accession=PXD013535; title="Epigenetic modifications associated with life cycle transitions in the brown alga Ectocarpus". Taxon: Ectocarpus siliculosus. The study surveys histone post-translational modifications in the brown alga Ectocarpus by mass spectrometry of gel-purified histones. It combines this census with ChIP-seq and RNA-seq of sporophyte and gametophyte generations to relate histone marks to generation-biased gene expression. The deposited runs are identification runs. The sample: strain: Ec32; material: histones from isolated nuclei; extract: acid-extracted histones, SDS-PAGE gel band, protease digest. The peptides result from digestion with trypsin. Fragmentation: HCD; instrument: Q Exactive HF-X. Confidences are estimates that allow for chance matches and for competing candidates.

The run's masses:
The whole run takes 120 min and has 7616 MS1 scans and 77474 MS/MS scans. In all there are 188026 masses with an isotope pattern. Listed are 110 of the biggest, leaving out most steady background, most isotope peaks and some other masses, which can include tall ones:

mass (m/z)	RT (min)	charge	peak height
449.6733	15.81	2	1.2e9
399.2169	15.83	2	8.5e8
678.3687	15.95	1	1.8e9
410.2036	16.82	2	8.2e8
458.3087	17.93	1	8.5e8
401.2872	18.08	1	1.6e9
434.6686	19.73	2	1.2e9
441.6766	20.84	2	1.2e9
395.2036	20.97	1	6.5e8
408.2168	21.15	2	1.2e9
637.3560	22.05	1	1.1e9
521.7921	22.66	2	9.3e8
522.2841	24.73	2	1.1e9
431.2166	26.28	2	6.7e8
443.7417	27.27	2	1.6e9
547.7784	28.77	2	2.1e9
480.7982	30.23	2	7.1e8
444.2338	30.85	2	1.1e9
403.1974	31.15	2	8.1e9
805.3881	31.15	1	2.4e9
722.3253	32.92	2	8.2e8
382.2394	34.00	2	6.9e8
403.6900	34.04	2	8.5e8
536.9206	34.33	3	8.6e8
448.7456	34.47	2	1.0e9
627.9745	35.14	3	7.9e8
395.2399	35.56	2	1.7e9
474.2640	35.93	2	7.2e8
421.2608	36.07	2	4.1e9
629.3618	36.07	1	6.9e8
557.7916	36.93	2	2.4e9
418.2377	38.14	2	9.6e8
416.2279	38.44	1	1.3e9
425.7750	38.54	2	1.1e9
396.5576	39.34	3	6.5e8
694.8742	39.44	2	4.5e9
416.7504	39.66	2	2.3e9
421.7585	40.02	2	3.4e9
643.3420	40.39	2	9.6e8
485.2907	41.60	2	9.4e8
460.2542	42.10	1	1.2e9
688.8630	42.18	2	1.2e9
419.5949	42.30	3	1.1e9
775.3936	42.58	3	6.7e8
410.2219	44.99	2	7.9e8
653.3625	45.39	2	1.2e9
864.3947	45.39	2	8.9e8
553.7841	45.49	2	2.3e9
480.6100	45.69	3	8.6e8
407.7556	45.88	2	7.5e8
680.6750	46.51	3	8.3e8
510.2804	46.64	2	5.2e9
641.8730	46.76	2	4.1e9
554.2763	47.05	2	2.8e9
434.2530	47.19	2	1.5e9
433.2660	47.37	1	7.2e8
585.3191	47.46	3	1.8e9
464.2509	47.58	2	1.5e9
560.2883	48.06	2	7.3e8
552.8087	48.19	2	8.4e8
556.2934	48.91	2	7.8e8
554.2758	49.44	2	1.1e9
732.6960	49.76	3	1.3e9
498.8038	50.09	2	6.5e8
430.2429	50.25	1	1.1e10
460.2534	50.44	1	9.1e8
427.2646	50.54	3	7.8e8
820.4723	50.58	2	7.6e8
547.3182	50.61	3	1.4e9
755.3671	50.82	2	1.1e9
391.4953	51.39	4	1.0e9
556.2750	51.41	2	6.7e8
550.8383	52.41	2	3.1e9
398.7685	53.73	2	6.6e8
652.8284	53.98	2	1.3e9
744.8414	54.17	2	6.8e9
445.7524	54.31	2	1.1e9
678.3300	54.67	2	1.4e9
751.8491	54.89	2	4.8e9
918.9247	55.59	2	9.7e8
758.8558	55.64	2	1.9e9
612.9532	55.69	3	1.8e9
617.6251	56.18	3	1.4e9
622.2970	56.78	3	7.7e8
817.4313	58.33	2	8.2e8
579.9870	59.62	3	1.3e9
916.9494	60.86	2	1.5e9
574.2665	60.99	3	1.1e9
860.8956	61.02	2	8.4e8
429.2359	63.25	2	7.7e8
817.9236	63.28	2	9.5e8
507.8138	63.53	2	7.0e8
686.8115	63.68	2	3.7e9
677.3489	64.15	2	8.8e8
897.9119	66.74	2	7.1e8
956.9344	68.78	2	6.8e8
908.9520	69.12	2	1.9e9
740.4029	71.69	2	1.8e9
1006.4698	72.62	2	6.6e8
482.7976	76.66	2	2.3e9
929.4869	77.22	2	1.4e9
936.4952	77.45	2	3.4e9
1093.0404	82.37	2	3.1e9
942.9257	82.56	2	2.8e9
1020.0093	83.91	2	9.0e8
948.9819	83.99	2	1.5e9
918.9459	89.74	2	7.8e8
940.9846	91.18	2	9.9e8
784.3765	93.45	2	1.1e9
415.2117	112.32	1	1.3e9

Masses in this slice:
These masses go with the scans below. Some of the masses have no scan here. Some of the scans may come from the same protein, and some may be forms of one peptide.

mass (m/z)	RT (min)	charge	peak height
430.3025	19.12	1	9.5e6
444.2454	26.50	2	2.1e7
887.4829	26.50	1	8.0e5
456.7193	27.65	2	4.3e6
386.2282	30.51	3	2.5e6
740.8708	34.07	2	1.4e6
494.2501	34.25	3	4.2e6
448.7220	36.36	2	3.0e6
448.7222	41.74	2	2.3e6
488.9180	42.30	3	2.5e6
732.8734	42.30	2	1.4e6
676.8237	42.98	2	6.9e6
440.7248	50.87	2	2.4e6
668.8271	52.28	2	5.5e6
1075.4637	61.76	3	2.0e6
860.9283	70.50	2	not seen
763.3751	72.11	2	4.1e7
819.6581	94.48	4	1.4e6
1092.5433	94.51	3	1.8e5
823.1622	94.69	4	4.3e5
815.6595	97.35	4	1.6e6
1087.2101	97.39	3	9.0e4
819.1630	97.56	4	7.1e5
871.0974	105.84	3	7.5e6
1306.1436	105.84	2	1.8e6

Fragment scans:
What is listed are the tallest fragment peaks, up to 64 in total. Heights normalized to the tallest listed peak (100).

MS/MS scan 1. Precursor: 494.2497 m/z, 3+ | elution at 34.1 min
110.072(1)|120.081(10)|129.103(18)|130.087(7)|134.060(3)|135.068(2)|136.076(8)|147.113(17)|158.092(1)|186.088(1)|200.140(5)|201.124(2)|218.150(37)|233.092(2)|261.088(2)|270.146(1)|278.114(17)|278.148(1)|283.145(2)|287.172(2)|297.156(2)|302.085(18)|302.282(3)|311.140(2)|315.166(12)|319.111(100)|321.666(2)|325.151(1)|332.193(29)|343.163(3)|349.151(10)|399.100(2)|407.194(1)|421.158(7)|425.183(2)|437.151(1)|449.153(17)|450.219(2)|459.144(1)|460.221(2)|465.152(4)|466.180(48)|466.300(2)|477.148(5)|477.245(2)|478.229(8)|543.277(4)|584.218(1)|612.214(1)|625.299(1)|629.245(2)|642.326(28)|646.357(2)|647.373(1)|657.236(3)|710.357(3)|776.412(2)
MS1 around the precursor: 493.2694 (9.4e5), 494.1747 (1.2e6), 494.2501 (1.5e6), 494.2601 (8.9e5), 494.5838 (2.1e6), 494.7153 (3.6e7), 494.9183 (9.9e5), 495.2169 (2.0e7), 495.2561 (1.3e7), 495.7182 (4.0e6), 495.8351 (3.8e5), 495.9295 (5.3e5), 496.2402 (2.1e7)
Candidates, best first: unknown

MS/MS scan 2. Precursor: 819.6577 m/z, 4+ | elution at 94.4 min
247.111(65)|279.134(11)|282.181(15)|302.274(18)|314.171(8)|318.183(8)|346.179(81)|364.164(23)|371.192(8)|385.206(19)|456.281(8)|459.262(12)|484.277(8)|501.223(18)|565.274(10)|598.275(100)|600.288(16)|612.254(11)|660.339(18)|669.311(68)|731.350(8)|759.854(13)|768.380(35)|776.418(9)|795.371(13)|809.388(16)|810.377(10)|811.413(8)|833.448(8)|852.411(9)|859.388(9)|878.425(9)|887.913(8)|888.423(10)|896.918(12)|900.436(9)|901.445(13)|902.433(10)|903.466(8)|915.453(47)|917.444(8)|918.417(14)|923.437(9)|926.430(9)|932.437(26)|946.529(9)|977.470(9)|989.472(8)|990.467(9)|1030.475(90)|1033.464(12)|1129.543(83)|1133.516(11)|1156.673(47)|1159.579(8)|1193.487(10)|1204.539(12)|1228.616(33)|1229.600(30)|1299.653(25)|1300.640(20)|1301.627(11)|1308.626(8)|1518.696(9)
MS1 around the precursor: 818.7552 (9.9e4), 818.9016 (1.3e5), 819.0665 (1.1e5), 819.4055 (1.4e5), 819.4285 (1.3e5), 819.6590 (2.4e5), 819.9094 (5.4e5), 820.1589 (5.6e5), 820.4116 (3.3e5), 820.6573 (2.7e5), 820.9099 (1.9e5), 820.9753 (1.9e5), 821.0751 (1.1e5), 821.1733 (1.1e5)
Candidates, best first: {"M(ox)VVINSPNDFKDVTSEALAVVDFVAPHC(cam)GK": "99%"}
Protein: thioredoxin-dependent peroxiredoxin (PRX2, D7G6K3)
Assigned peaks: 364.16 y3; 501.22 y4; 598.28 y5; 669.31 y6; 768.38 y7; 915.45 y8; 1030.48 y9; 1129.54 y10; 565.27 y10^2+; 1228.62 y11; 1299.65 y12; 1308.63 y24^2+; 977.47 y27^3+; 247.11 b2; 346.18 b3; 459.26 b4; 660.34 b6; 1133.52 b10; 896.92 b16^2+; 932.44 b17^2+; 282.18 b3-64; 887.91 b16-18^2+; 923.44 b17-18^2+; 318.18 a3; 314.17 int(EAL); 385.21 int(EALA)

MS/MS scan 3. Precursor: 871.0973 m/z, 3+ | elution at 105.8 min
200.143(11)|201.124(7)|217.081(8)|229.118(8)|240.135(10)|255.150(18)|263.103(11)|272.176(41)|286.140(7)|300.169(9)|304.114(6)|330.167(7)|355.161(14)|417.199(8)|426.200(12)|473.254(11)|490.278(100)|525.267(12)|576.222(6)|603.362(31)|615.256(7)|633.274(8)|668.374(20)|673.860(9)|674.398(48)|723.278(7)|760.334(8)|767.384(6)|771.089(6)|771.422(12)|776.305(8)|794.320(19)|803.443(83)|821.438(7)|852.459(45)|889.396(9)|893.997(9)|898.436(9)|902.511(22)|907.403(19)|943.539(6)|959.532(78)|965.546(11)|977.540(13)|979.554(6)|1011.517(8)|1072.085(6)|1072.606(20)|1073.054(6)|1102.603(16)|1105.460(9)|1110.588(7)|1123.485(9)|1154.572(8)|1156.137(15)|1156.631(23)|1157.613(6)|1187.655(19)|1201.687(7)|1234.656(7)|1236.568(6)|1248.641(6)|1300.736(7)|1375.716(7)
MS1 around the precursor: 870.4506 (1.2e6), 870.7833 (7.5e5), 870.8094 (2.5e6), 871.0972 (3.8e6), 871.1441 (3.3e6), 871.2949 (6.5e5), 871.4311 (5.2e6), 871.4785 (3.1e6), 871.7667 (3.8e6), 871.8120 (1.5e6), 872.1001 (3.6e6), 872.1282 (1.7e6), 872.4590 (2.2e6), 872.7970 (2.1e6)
Candidates, best first: {"FDTTEEAISELSTDLGVEALPAFR": "99%"}
Protein: thioredoxin-dependent peroxiredoxin (PRX2, D7G6K3)
Assigned peaks: 490.28 y4; 603.36 y5; 674.40 y6; 803.44 y7; 902.51 y8; 959.53 y9; 1072.61 y10; 1187.66 y11; 1375.72 y13; 263.10 b2; 723.28 b6; 794.32 b7; 907.40 b8; 1123.49 b10; 1236.57 b11; 473.25 y4-17; 576.22 b5-18; 776.31 b7-18; 889.40 b8-18; 1105.46 b10-18; 201.12 int(IS); 217.08 int(DT); 229.12 int(DL); 286.14 int(DLG); 304.11 int(STD); 330.17 int(ISE); 417.20 int(SELS)
Probably co-isolated: WLPAADAVLEMIVVHLPSPPQAQK, 3+, precursor 870.81. Ions: 300.17 b2; 668.37 y6; 852.46 y8; 965.55 y9; 1102.60 y10; 1300.74 y12

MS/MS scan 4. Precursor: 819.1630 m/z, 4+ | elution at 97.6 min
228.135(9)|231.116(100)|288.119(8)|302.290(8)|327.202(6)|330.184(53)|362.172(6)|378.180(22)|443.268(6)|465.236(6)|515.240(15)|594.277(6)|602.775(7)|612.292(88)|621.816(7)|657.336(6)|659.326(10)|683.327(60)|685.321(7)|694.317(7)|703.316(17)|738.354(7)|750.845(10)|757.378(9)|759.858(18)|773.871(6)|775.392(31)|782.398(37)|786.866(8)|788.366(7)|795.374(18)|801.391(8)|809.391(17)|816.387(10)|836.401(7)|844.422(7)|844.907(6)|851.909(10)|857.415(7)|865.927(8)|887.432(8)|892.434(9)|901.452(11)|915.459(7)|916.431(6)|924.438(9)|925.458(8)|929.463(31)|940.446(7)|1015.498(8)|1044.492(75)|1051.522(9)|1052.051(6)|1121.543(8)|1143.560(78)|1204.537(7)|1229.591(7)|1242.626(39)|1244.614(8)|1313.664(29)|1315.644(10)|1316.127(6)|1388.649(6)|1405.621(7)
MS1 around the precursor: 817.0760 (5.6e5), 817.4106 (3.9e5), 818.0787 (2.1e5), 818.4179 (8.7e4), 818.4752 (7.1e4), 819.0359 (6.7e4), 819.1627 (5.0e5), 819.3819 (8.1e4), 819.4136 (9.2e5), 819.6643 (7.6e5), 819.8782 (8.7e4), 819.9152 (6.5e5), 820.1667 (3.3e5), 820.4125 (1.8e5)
Candidates, best first: {"MVVINSPNDFKDVTSEALAVVDFVAPHC(pam)GK": "75%", "something else": "25%"}
Protein: thioredoxin-dependent peroxiredoxin (PRX2, D7G6K3), if the peptide is right
Assigned peaks: 378.18 y3; 515.24 y4; 612.29 y5; 683.33 y6; 782.40 y7; 929.46 y8; 465.24 y8^2+; 1044.49 y9; 1143.56 y10; 1242.63 y11; 621.82 y11^2+; 1313.66 y12; 657.34 y12^2+; 1315.64 y24^2+; 231.12 b2; 330.18 b3; 443.27 b4; 924.44 b17^2+; 228.14 int(IN); 288.12 int(SEA); 327.20 int(VIN); 362.17 int(VDF)

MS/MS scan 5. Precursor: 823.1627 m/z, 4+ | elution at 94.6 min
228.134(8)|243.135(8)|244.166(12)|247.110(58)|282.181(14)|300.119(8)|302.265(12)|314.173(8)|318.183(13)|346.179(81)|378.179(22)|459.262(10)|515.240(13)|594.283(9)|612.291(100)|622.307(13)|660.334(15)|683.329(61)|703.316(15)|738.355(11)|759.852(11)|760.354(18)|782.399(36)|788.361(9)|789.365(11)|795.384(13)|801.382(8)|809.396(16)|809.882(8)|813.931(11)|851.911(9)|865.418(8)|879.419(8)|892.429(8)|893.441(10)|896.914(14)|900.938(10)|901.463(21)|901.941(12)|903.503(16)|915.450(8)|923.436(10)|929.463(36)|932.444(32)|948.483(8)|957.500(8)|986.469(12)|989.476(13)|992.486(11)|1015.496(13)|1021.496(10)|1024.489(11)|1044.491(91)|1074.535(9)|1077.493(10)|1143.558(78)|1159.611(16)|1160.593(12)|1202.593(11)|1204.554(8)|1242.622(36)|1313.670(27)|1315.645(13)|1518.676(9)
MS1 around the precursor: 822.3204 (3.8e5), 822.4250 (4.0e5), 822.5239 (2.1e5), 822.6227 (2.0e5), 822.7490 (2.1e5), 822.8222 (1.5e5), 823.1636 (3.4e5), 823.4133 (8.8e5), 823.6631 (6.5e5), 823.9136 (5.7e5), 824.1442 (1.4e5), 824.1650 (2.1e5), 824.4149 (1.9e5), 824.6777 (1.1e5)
Compared with scan 2, this peptide measures about 14.02 Da heavier. Recurring here: scan 2's b2, b3, b4, b6, b16^2+ and b17^2+. Shifted by that mass: that scan's y3 to 378.18, y4 to 515.24, y5 to 612.29, y6 to 683.33, y7 to 782.40.
Candidates, best first: {"M(ox)VVINSPNDFKDVTSEALAVVDFVAPHC(pam)GK": "75%", "something else": "25%"}
Protein: thioredoxin-dependent peroxiredoxin (PRX2, D7G6K3), if the peptide is right
Assigned peaks: 378.18 y3; 515.24 y4; 612.29 y5; 683.33 y6; 782.40 y7; 929.46 y8; 1044.49 y9; 1143.56 y10; 1242.62 y11; 1313.67 y12; 813.93 y15^2+; 957.50 y18^2+; 1315.65 y24^2+; 247.11 b2; 346.18 b3; 459.26 b4; 660.33 b6; 986.47 b9; 738.36 b13^2+; 896.91 b16^2+; 932.44 b17^2+; 1024.49 b19^2+; 948.48 y18-18^2+; 282.18 b3-64; 622.31 b11-18^2+; 923.44 b17-18^2+; 1015.50 b19-18^2+; 318.18 a3; 228.13 int(IN)

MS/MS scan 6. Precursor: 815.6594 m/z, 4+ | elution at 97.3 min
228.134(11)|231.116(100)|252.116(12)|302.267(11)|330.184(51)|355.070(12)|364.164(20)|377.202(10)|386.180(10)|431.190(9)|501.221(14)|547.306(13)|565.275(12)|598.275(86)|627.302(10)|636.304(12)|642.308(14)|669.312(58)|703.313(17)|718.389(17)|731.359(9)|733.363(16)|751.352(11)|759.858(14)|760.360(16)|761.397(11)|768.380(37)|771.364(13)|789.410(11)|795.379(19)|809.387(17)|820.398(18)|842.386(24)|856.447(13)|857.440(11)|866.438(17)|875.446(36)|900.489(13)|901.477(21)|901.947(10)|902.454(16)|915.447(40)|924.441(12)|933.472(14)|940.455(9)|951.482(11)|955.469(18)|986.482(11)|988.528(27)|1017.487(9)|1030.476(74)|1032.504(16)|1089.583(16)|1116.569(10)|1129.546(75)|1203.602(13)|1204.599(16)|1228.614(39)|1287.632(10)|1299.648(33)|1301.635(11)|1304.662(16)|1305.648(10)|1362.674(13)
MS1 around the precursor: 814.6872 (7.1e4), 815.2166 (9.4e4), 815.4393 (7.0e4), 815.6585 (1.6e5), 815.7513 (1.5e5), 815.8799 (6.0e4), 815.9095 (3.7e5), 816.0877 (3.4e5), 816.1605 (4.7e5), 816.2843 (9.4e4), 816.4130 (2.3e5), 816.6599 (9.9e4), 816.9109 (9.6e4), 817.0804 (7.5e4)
Relative to scan 2, this peptide measures about 15.99 Da lighter. The peaks in common include scan 2's y6, y7, y8, y9, y10, y10^2+, y11 and y12. Moved by the same mass, divided by the ion's charge: that scan's b2 to 231.12, b3 to 330.18, b17^2+ to 924.44.
Candidates, best first: {"MVVINSPNDFKDVTSEALAVVDFVAPHC(cam)GK": "90%"}
Protein: thioredoxin-dependent peroxiredoxin (PRX2, D7G6K3)
Assigned peaks: 364.16 y3; 501.22 y4; 598.28 y5; 669.31 y6; 768.38 y7; 915.45 y8; 1030.48 y9; 1129.55 y10; 565.28 y10^2+; 1228.61 y11; 1299.65 y12; 733.36 y27^4+; 231.12 b2; 330.18 b3; 924.44 b17^2+; 751.35 y7-17; 1287.63 b24-17^2+; 228.13 int(IN)

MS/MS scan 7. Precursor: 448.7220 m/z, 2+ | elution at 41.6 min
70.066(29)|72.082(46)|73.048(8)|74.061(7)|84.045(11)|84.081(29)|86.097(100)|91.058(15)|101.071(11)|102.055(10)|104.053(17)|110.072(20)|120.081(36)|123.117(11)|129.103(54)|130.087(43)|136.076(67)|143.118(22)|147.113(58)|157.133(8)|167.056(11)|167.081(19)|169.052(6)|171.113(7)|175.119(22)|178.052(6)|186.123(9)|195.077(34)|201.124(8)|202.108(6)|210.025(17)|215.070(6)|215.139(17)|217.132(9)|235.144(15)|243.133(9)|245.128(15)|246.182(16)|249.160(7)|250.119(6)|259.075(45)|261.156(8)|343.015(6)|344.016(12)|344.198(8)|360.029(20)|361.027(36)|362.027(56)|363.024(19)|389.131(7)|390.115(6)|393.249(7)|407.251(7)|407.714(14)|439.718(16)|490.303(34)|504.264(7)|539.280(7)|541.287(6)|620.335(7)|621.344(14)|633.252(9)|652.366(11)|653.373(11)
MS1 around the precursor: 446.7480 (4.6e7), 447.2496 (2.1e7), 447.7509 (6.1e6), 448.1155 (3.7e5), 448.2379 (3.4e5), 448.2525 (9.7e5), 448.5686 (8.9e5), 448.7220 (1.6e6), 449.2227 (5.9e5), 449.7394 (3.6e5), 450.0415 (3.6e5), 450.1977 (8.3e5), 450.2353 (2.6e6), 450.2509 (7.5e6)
Candidates, best first: {"QM(ox)MPFVK": "99%"}
Protein: thioredoxin-dependent peroxiredoxin (PRX2, D7G6K3)
Assigned peaks: 147.11 y1; 246.18 y2; 393.25 y3; 490.30 y4; 621.34 y5; 129.10 y1-18; 130.09 y1-17; 259.08 b2-17; 389.13 b3-18; 390.12 b3-17; 633.25 b5-18; 101.07 a1; 439.72 parent-18^2+; 344.20 int(PFV); 70.07 imm P; 72.08 imm V; 84.05 imm Q-17; 84.08 imm K-17; 104.05 imm M; 120.08 imm F

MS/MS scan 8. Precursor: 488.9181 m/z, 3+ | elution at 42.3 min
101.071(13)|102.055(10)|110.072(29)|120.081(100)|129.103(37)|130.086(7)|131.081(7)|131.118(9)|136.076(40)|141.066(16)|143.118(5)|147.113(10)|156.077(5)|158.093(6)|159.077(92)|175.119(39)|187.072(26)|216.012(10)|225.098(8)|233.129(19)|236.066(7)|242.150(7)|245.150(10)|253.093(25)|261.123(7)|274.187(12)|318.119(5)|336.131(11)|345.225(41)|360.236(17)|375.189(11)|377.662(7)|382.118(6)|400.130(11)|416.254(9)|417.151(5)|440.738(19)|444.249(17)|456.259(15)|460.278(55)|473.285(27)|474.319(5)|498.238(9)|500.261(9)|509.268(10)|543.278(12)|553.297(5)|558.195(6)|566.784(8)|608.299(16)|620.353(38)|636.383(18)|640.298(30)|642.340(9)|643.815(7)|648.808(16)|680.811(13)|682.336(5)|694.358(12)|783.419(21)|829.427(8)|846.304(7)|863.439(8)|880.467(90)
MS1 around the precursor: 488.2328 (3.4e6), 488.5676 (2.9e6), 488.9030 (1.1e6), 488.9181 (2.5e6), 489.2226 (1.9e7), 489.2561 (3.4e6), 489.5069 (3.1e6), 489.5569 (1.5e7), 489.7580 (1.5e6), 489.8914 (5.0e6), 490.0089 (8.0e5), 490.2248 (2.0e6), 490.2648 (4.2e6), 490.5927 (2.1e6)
Candidates, best first: {"KGEEVVEPVMGYK": "90%"}
Protein: thioredoxin-dependent peroxiredoxin (PRX2, D7G6K3)
Assigned peaks: 147.11 y1; 498.24 y4; 694.36 y6; 543.28 b5; 642.34 b6; 129.10 y1-18; 130.09 y1-17; 566.78 y10-18^2+; 102.06 imm E; 136.08 imm Y
Probably co-isolated: DAM(ox)DHPYFQAVR, 3+, precursor 489.22. Ions: 175.12 y1; 187.07 b2; 274.19 y2; 345.23 y3; 473.29 y4; 620.35 y5; 783.42 y6; 846.30 b7; 880.47 y7

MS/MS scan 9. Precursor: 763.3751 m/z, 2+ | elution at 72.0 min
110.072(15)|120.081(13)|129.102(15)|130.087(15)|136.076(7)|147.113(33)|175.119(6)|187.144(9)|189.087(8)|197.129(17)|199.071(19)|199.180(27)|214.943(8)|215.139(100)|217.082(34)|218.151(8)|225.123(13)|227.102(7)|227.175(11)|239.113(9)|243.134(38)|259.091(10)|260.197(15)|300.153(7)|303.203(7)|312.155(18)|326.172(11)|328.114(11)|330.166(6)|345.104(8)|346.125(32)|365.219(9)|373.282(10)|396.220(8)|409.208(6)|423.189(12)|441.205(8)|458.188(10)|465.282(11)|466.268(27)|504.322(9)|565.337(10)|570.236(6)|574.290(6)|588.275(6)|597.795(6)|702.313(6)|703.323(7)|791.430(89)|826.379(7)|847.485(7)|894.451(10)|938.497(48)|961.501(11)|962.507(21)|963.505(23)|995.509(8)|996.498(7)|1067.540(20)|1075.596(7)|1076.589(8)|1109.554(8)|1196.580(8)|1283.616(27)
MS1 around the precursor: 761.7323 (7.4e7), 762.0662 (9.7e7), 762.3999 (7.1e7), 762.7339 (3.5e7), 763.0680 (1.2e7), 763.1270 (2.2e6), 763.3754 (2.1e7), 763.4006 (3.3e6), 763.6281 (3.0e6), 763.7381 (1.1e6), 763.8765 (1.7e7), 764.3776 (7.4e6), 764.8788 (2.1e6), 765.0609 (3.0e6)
Candidates, best first: {"ELSEEFPEVTFAK": "99%"}
Protein: thioredoxin-dependent peroxiredoxin (PRX2, D7G6K3)
Assigned peaks: 147.11 y1; 218.15 y2; 365.22 y3; 466.27 y4; 565.34 y5; 791.43 y7; 396.22 y7^2+; 938.50 y8; 1067.54 y9; 1196.58 y10; 1283.62 y11; 243.13 b2; 330.17 b3; 129.10 y1-18; 130.09 y1-17; 225.12 b2-18; 312.16 b3-18; 570.24 b5-18; 215.14 a2; 189.09 int(SE-28); 199.07 int(SE-18); 217.08 int(SE); 227.10 int(PE); 259.09 int(EE); 326.17 int(PEV); 328.11 int(SEE-18); 346.13 int(SEE); 574.29 int(PEVTF); 120.08 imm F

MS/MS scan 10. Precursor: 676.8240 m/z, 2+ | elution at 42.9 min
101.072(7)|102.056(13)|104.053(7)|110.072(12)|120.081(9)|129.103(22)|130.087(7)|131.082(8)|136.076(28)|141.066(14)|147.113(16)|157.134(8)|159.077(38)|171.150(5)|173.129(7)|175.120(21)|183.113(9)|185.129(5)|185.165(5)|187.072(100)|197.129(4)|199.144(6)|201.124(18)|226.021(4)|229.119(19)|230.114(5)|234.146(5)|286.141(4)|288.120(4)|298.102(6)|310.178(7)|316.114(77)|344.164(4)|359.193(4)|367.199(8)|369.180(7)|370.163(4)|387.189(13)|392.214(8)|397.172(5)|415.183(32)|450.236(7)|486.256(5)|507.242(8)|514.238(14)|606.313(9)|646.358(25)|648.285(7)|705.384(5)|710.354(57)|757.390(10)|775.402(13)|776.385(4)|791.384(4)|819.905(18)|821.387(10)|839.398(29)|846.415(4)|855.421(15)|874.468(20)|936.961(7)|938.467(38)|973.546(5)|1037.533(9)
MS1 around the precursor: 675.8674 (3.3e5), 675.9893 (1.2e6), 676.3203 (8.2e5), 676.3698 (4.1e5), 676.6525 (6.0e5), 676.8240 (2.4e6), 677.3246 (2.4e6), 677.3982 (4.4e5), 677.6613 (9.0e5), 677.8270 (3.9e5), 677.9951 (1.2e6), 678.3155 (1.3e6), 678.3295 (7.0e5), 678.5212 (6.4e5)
Candidates, best first: {"GEEVVEPVM(ox)GYK": "99%"}
Protein: thioredoxin-dependent peroxiredoxin (PRX2, D7G6K3)
Assigned peaks: 147.11 y1; 310.18 y2; 367.20 y3; 514.24 y4; 710.35 y6; 938.47 y8; 1037.53 y9; 187.07 b2; 316.11 b3; 415.18 b4; 129.10 y1-18; 130.09 y1-17; 450.24 y4-64; 646.36 y6-64; 775.40 y7-64; 821.39 y7-18; 874.47 y8-64; 298.10 b3-18; 397.17 b4-18; 159.08 a2; 288.12 a3; 387.19 a4; 171.15 int(VV-28); 197.13 int(PV); 199.14 int(VV); 201.12 int(EV-28); 229.12 int(EV); 344.16 int(PVM(ox)); 102.06 imm E; 104.05 imm M; 136.08 imm Y

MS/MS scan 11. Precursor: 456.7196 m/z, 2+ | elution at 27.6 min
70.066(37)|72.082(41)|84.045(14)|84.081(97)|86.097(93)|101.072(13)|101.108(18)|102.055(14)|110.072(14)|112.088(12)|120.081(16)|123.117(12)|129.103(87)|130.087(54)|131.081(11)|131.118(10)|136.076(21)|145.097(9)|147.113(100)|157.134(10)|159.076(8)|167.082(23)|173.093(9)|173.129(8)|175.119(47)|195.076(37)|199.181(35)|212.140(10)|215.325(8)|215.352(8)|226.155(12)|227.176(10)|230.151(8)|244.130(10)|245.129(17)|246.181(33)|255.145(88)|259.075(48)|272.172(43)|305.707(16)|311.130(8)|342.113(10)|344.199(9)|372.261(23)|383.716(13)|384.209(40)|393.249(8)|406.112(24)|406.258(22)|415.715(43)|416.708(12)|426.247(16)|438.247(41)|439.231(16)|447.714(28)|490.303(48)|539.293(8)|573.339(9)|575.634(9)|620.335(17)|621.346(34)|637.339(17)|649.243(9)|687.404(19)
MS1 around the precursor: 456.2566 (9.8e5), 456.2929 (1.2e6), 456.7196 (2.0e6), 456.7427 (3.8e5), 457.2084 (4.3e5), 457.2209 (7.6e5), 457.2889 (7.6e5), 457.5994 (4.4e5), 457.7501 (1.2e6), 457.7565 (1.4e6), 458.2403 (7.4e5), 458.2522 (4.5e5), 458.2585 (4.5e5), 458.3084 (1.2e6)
Against scan 7, the neutral mass is about 16.00 Da heavier. Shared peaks include scan 7's y1, y2, y3 and y4. Moved by the same mass: scan 7's y5 to 637.34.
Candidates, best first: {"QM(ox)M(ox)PFVK": "99%"}
Protein: thioredoxin-dependent peroxiredoxin (PRX2, D7G6K3)
Assigned peaks: 147.11 y1; 246.18 y2; 393.25 y3; 490.30 y4; 637.34 y5; 129.10 y1-18; 130.09 y1-17; 573.34 y5-64; 259.08 b2-17; 406.11 b3-17; 649.24 b5-18; 101.07 a1; 447.71 parent-18^2+; 344.20 int(PFV); 70.07 imm P; 72.08 imm V; 84.05 imm Q-17; 84.08 imm K-17; 101.11 imm K; 120.08 imm F

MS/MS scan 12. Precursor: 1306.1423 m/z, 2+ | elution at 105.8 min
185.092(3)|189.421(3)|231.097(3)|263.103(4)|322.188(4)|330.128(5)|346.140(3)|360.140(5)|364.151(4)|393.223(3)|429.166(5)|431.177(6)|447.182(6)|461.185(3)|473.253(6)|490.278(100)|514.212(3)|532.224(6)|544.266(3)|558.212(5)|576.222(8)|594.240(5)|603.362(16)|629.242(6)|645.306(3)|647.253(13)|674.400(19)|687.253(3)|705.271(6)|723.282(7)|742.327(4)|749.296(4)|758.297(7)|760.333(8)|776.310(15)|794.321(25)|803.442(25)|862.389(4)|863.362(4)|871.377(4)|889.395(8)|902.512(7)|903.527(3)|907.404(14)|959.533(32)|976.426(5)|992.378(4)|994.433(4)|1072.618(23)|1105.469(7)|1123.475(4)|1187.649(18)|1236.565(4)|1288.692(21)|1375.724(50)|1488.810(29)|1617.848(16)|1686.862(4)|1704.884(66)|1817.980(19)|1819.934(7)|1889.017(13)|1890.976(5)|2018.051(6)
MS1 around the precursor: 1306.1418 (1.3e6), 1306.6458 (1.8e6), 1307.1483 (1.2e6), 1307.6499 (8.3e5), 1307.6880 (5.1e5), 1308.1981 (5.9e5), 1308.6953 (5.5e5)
The same neutral mass as scan 3, at another charge and at about the same time. Shared peaks include that scan's y5, y6, y7, y8, y9, y10, y11 and y13.
Candidates, best first: {"FDTTEEAISELSTDLGVEALPAFR": "99%"}
Protein: thioredoxin-dependent peroxiredoxin (PRX2, D7G6K3)
Assigned peaks: 322.19 y2; 393.22 y3; 490.28 y4; 603.36 y5; 674.40 y6; 803.44 y7; 902.51 y8; 959.53 y9; 1072.62 y10; 1187.65 y11; 1288.69 y12; 1375.72 y13; 1488.81 y14; 1617.85 y15; 1704.88 y16; 1817.98 y17; 1889.02 y18; 2018.05 y19; 263.10 b2; 364.15 b3; 594.24 b5; 723.28 b6; 794.32 b7; 907.40 b8; 994.43 b9; 1123.48 b10; 1236.57 b11; 473.25 y4-17; 1686.86 y16-18; 346.14 b3-18; 705.27 b6-18; 776.31 b7-18; 889.40 b8-18; 976.43 b9-18; 1105.47 b10-18; 231.10 int(TE); 330.13 int(EEA); 360.14 int(TEE); 431.18 int(TEEA); 461.19 int(TTEE)

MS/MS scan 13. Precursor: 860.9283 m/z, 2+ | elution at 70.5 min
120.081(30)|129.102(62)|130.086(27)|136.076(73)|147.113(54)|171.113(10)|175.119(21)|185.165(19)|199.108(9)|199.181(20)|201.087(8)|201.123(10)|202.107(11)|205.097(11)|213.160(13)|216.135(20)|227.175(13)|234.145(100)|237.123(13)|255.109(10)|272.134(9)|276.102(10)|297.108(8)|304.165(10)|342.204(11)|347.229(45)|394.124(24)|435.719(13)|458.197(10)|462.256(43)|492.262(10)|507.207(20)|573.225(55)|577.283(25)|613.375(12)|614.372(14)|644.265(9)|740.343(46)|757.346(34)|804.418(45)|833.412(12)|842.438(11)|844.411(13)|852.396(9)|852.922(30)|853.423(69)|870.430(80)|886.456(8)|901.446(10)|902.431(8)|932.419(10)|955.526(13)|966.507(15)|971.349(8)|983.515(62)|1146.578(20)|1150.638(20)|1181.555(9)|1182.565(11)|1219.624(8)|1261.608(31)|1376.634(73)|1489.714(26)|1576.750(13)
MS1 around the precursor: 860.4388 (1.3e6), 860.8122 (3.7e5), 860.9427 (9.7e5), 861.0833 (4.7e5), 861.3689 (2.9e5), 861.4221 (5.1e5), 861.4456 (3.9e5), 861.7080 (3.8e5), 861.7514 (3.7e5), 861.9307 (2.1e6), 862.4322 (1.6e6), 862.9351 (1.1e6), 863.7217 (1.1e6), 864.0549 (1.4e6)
Candidates, best first: none found

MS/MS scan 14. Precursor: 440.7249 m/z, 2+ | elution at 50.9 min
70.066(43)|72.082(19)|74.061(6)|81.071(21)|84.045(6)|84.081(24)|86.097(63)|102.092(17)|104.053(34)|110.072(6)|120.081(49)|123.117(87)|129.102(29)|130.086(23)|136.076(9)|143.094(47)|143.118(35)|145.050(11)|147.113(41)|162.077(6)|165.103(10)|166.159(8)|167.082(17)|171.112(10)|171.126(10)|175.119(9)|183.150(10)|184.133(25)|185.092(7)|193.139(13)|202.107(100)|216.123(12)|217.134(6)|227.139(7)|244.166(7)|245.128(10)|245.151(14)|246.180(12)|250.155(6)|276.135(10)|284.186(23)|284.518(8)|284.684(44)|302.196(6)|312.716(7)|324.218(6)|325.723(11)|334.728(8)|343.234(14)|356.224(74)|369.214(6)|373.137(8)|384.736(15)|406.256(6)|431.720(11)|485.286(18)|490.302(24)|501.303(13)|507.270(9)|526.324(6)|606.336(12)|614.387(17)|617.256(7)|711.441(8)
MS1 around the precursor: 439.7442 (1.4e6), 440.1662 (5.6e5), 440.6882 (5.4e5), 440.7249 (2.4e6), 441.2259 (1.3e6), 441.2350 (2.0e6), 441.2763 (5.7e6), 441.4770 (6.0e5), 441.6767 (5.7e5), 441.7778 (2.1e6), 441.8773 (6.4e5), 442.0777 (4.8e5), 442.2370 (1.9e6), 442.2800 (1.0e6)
Compared with scan 7, this peptide measures about 15.99 Da lighter. Recurring here: that scan's y1, y2 and y4.
Candidates, best first: {"QMMPFVK": "85%", "something else": "15%"}
Protein: thioredoxin-dependent peroxiredoxin (PRX2, D7G6K3)
Assigned peaks: 147.11 y1; 246.18 y2; 490.30 y4; 129.10 y1-18; 130.09 y1-17; 373.14 b3-18; 617.26 b5-18; 431.72 parent-18^2+; 70.07 imm P; 72.08 imm V; 84.05 imm Q-17; 84.08 imm K-17; 104.05 imm M; 120.08 imm F

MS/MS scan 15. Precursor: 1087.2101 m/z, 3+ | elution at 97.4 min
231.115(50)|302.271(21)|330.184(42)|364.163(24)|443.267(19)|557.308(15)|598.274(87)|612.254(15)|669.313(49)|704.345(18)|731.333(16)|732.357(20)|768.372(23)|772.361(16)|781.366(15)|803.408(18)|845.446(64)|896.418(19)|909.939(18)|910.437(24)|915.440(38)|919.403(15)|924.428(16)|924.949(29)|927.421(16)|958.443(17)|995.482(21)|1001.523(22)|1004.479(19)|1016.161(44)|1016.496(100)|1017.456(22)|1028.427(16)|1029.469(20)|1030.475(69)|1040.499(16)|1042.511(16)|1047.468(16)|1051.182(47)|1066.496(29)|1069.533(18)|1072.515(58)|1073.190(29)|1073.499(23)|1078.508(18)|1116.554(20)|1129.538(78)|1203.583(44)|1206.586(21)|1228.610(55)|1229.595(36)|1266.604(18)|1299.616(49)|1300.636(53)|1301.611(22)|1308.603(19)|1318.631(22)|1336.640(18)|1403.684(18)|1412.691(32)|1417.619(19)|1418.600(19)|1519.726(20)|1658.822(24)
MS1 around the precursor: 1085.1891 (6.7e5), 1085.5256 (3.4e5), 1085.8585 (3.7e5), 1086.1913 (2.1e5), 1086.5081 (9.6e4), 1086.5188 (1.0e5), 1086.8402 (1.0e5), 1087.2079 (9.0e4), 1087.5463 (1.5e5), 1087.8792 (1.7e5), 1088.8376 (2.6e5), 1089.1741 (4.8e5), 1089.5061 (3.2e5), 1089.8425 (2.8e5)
Same neutral mass as scan 6, in a different charge state and at about the same time. Recurring here: scan 6's y3, y5, y6, y7, y8, y9, y10 and y11.
Candidates, best first: {"MVVINSPNDFKDVTSEALAVVDFVAPHC(cam)GK": "90%"}
Protein: thioredoxin-dependent peroxiredoxin (PRX2, D7G6K3)
Assigned peaks: 364.16 y3; 598.27 y5; 669.31 y6; 768.37 y7; 915.44 y8; 1030.48 y9; 1129.54 y10; 1228.61 y11; 231.12 b2; 330.18 b3; 443.27 b4; 557.31 b5; 924.43 b17^2+; 1016.50 b19^2+; 1299.62 y24-18^2+; 1519.73 b28-18^2+

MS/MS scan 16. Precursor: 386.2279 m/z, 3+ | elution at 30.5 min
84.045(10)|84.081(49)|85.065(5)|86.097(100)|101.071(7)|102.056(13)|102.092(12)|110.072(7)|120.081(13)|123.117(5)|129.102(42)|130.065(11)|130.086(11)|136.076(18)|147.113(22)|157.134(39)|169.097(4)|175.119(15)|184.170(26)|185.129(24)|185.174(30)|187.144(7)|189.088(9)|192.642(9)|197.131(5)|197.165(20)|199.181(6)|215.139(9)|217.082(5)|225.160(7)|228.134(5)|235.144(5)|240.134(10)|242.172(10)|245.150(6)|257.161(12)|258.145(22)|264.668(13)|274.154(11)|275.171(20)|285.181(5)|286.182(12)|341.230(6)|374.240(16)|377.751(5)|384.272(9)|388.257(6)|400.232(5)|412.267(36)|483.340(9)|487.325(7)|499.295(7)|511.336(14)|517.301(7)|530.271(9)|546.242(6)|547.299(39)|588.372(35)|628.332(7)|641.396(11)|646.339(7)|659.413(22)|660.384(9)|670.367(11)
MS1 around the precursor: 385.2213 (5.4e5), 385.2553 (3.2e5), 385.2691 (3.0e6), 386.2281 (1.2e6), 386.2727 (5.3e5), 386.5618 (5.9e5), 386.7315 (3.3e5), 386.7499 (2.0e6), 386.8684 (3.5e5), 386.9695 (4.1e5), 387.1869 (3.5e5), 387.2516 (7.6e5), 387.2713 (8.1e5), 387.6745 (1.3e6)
Candidates, best first: {"LRAAVEELQK": "99%"}
Protein: thioredoxin-dependent peroxiredoxin (PRX2, D7G6K3)
Assigned peaks: 147.11 y1; 275.17 y2; 388.26 y3; 517.30 y4; 646.34 y5; 341.23 b3; 412.27 b4; 511.34 b5; 129.10 y1-18; 130.09 y1-17; 257.16 y2-18; 258.15 y2-17; 628.33 y5-18; 384.27 a4; 483.34 a5; 84.05 imm E-18; 84.08 imm K-17; 86.10 imm L/I; 101.07 imm Q; 102.06 imm E

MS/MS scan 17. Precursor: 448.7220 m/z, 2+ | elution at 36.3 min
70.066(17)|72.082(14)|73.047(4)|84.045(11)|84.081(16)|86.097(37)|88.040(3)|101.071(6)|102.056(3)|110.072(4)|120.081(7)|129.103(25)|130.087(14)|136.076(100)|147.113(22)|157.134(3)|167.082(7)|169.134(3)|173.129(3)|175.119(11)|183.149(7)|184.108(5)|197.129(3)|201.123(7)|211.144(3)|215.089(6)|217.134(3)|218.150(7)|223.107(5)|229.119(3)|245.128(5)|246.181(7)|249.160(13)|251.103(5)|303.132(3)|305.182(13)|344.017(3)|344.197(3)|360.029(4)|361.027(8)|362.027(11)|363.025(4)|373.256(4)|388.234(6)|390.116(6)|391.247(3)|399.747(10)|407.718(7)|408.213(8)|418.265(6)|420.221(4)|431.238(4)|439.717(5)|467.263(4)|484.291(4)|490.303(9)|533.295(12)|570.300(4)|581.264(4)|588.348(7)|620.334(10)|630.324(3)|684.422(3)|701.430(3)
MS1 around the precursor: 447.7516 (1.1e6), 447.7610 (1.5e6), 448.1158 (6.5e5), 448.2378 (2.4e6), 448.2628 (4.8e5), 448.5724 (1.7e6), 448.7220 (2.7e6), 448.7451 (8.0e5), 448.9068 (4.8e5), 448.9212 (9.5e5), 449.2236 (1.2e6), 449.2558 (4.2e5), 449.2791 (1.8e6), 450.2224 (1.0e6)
Same precursor as scan 7, but 5 min earlier. A modification may sit on another residue here, which would move the fragments between the two sites. The peaks in common include scan 7's y1, y2 and y4.
Candidates, best first: {"QMM(ox)PFVK": "80%", "QM(ox)MPFVK": "15%"}
These differ only in where the modification sits.
Protein: thioredoxin-dependent peroxiredoxin (PRX2, D7G6K3)
Assigned peaks, assuming the first: 147.11 y1; 246.18 y2; 490.30 y4; 129.10 y1-18; 130.09 y1-17; 390.12 b3-17; 101.07 a1; 439.72 parent-18^2+; 70.07 imm P; 72.08 imm V; 84.05 imm Q-17; 84.08 imm K-17; 120.08 imm F

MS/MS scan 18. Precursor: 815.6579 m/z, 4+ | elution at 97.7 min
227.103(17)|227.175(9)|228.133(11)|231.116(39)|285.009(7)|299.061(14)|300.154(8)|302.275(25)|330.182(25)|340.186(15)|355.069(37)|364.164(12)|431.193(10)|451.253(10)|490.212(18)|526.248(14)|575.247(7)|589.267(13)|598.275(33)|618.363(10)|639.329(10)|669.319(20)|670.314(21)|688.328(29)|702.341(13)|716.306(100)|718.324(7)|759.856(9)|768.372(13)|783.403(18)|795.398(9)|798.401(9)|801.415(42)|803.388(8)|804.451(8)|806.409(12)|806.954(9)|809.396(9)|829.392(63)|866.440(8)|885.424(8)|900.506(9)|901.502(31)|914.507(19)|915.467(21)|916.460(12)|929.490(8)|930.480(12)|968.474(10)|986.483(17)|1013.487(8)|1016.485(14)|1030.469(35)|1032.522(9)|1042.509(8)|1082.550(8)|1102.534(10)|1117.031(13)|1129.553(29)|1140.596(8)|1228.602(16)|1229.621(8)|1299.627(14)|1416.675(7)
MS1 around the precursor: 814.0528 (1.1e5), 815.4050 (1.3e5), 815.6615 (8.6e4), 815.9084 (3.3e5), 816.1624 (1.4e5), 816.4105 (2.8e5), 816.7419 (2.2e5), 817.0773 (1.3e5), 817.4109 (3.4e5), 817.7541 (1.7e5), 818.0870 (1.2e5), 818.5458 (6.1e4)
The same neutral mass as scan 15, at another charge and at about the same time. Shared peaks include scan 15's b3, y3, y5, y6, y7, y9, y10 and y11.
Candidates, best first: {"MVVINSPNDFKDVTSEALAVVDFVAPHC(cam)GK": "90%"}
Protein: thioredoxin-dependent peroxiredoxin (PRX2, D7G6K3)
Assigned peaks: 364.16 y3; 598.28 y5; 669.32 y6; 768.37 y7; 915.47 y8; 1030.47 y9; 1129.55 y10; 1228.60 y11; 1299.63 y12; 231.12 b2; 330.18 b3; 798.40 y15-17^2+

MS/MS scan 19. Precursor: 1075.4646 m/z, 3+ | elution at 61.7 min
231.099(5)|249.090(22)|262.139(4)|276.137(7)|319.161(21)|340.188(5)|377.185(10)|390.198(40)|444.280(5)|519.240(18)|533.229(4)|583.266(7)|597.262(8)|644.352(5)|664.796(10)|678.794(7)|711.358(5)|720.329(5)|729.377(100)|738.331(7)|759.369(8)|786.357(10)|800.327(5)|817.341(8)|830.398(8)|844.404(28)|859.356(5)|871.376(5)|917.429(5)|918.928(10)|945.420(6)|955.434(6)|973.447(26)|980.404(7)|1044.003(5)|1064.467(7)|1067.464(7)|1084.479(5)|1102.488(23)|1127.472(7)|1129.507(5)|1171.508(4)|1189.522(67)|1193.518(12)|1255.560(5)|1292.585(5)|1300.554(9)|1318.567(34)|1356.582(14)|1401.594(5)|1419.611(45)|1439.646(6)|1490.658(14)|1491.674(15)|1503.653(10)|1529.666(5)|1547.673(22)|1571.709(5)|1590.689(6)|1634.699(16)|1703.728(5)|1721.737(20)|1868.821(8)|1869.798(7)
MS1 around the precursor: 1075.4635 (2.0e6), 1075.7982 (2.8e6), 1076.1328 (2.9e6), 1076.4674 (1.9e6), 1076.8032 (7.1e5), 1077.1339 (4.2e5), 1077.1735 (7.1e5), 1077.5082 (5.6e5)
Candidates, best first: {"TM(ox)KPGLDASM(ox)EYFSSGATESEEDPLEAGDK": "99%"}
Protein: thioredoxin-dependent peroxiredoxin (PRX2, D7G6K3)
Assigned peaks: 262.14 y2; 319.16 y3; 390.20 y4; 519.24 y5; 729.38 y7; 844.40 y8; 973.45 y9; 1102.49 y10; 1189.52 y11; 1318.57 y12; 1419.61 y13; 1490.66 y14; 1547.67 y15; 1634.70 y16; 1721.74 y17; 249.09 b2; 377.19 b3; 759.37 b7; 1064.47 b10; 1193.52 b11; 597.26 b11^2+; 1356.58 b12; 678.79 b12^2+; 1503.65 b13; 1590.69 b14; 955.43 y9-18; 1084.48 y10-18; 1171.51 y11-18; 1300.55 y12-18; 1401.59 y13-18; 1529.67 y15-18; 1703.73 y17-18; 1292.59 b12-64; 1439.65 b13-64; 859.36 b16-17^2+; 231.10 int(TE); 276.14 int(M(ox)K); 340.19 int(PLE)

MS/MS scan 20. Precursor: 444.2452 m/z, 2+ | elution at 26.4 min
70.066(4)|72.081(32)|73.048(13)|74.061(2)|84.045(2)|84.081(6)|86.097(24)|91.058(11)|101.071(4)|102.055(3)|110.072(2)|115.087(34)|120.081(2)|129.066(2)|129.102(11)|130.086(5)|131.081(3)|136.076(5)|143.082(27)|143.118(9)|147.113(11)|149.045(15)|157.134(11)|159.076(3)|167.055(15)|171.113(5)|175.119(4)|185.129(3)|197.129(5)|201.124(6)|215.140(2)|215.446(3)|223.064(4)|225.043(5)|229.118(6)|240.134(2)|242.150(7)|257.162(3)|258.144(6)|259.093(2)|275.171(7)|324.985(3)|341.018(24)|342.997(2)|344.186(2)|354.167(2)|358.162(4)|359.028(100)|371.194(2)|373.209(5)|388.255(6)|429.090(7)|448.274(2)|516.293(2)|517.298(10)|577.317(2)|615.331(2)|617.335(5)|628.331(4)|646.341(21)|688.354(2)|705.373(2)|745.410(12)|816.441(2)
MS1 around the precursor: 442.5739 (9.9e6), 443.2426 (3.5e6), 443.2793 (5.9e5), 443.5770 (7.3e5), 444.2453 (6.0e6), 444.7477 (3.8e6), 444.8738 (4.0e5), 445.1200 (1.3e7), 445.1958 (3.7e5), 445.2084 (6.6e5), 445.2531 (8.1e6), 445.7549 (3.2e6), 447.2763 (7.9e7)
Relative to scan 16, the neutral mass is about 269.19 Da lighter. Shared peaks include that scan's y1, y2, y3, y4 and y5. Shifted by that mass: scan 16's b4 to 143.08 (b2 here), b5 to 242.15 (b3 here).
Candidates, best first: {"AAVEELQK": "99%"}
Protein: thioredoxin-dependent peroxiredoxin (PRX2, D7G6K3)
Assigned peaks: 147.11 y1; 275.17 y2; 388.26 y3; 517.30 y4; 646.34 y5; 745.41 y6; 373.21 y6^2+; 816.44 y7; 143.08 b2; 242.15 b3; 371.19 b4; 129.10 y1-18; 130.09 y1-17; 257.16 y2-18; 258.14 y2-17; 628.33 y5-18; 115.09 a2; 358.16 int(VEE); 72.08 imm V; 84.05 imm E-18; 84.08 imm K-17; 86.10 imm L/I; 101.07 imm Q; 102.06 imm E

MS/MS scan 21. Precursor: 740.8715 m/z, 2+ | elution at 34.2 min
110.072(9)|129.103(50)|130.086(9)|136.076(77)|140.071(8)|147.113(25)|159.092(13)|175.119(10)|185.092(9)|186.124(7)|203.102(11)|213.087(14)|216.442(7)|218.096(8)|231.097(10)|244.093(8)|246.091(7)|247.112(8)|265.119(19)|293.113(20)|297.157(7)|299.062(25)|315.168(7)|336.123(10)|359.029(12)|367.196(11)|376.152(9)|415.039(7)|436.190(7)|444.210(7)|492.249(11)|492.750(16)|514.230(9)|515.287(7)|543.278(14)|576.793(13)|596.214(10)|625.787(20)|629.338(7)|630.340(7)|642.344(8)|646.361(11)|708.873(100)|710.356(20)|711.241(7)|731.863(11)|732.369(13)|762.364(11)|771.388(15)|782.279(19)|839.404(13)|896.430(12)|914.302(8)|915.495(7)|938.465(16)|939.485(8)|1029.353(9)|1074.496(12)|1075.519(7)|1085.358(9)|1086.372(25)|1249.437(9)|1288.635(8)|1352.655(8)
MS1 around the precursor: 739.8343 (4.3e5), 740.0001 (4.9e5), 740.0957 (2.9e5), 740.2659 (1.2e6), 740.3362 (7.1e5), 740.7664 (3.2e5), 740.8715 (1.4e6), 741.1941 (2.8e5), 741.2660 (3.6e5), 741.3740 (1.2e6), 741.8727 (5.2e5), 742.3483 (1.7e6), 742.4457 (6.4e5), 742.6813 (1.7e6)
Against scan 8, the neutral mass is about 16.00 Da heavier. Recurring here: scan 8's b5, b6 and y1. Shifted by that mass: that scan's y4 to 514.23, y6 to 710.36.
Candidates, best first: {"KGEEVVEPVM(ox)GYK": "99%"}
Protein: thioredoxin-dependent peroxiredoxin (PRX2, D7G6K3)
Assigned peaks: 147.11 y1; 367.20 y3; 514.23 y4; 710.36 y6; 839.40 y7; 938.47 y8; 1352.66 y12; 186.12 b2; 315.17 b3; 444.21 b4; 543.28 b5; 642.34 b6; 771.39 b7; 129.10 y1-18; 130.09 y1-17; 1288.64 y12-64; 297.16 b3-18; 708.87 parent-64^2+; 731.86 parent-18^2+; 136.08 imm Y; 732.37 parent-18^2+ M+1

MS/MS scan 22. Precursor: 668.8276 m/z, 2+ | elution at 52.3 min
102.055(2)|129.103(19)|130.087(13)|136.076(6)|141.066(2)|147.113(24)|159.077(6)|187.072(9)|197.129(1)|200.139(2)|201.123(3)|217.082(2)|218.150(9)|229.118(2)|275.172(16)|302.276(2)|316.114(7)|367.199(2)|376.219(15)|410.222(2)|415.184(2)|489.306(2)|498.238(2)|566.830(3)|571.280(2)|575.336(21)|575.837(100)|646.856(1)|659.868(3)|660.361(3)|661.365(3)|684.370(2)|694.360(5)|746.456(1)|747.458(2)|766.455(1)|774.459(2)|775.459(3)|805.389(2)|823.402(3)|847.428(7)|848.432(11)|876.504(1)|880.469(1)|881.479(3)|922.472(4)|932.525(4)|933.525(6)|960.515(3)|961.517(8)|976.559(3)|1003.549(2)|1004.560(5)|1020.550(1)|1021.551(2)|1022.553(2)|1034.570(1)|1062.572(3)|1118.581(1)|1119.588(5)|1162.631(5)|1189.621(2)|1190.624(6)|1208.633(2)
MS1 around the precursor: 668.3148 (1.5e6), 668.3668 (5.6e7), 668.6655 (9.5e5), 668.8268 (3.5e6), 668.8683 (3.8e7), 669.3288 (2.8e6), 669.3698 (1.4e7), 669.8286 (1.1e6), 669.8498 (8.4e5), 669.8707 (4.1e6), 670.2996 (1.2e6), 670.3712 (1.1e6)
Compared with scan 10, this peptide measures about 15.99 Da lighter. Shared peaks include scan 10's b2, b3, b4, y1 and y3. Moved by the same mass: that scan's y4 to 498.24, y6 to 694.36, y8 to 922.47.
Candidates, best first: {"GEEVVEPVMGYK": "99%"}
Protein: thioredoxin-dependent peroxiredoxin (PRX2, D7G6K3)
Assigned peaks: 147.11 y1; 367.20 y3; 498.24 y4; 694.36 y6; 823.40 y7; 922.47 y8; 187.07 b2; 316.11 b3; 415.18 b4; 129.10 y1-18; 130.09 y1-17; 805.39 y7-18; 159.08 a2; 102.06 imm E; 136.08 imm Y
Probably co-isolated: ADIRDLYITGAK, 2+, precursor 668.37. Ions: 218.15 y2; 275.17 y3; 376.22 y4; 489.31 y5; 571.28 b5; 684.37 b6; 847.43 b7; 960.52 b8; 1118.58 b10; 1189.62 b11

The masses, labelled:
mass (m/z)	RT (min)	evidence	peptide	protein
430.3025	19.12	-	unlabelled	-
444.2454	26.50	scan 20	AAVEELQK	PRX2
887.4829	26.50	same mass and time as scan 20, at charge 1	AAVEELQK	PRX2
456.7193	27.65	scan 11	QM(ox)M(ox)PFVK	PRX2
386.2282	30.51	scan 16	LRAAVEELQK	PRX2
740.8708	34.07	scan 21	KGEEVVEPVM(ox)GYK	PRX2
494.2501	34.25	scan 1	unlabelled	-
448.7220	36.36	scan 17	QMM(ox)PFVK (site uncertain)	PRX2
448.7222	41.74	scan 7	QM(ox)MPFVK	PRX2
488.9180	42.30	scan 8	KGEEVVEPVMGYK	PRX2
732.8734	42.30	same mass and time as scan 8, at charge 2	KGEEVVEPVMGYK	PRX2
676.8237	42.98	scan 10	GEEVVEPVM(ox)GYK	PRX2
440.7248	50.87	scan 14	QMMPFVK	PRX2
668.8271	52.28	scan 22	GEEVVEPVMGYK	PRX2
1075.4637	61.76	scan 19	TM(ox)KPGLDASM(ox)EYFSSGATESEEDPLEAGDK	PRX2
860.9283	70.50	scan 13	unlabelled	-
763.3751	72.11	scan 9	ELSEEFPEVTFAK	PRX2
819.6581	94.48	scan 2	M(ox)VVINSPNDFKDVTSEALAVVDFVAPHC(cam)GK	PRX2
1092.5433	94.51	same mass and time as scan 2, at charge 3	M(ox)VVINSPNDFKDVTSEALAVVDFVAPHC(cam)GK	PRX2
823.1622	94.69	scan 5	M(ox)VVINSPNDFKDVTSEALAVVDFVAPHC(pam)GK (uncertain)	PRX2, if the peptide is right
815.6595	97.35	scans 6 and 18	MVVINSPNDFKDVTSEALAVVDFVAPHC(cam)GK	PRX2
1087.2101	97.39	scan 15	MVVINSPNDFKDVTSEALAVVDFVAPHC(cam)GK	PRX2
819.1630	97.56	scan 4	MVVINSPNDFKDVTSEALAVVDFVAPHC(pam)GK (uncertain)	PRX2, if the peptide is right
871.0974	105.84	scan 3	FDTTEEAISELSTDLGVEALPAFR	PRX2
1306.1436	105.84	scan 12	FDTTEEAISELSTDLGVEALPAFR	PRX2

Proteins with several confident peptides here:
- Scans 2, 3, 6, 7, 8, 9, 10, 11, 12, 14, 15, 16, 17, 18, 19, 20, 21 and 22: 9 peptides of thioredoxin-dependent peroxiredoxin (PRX2, D7G6K3). These scans cover residues 250-309, 312-355, 359-371 and 375-384 of its 386 residues. Scans 4 and 5 may belong here too.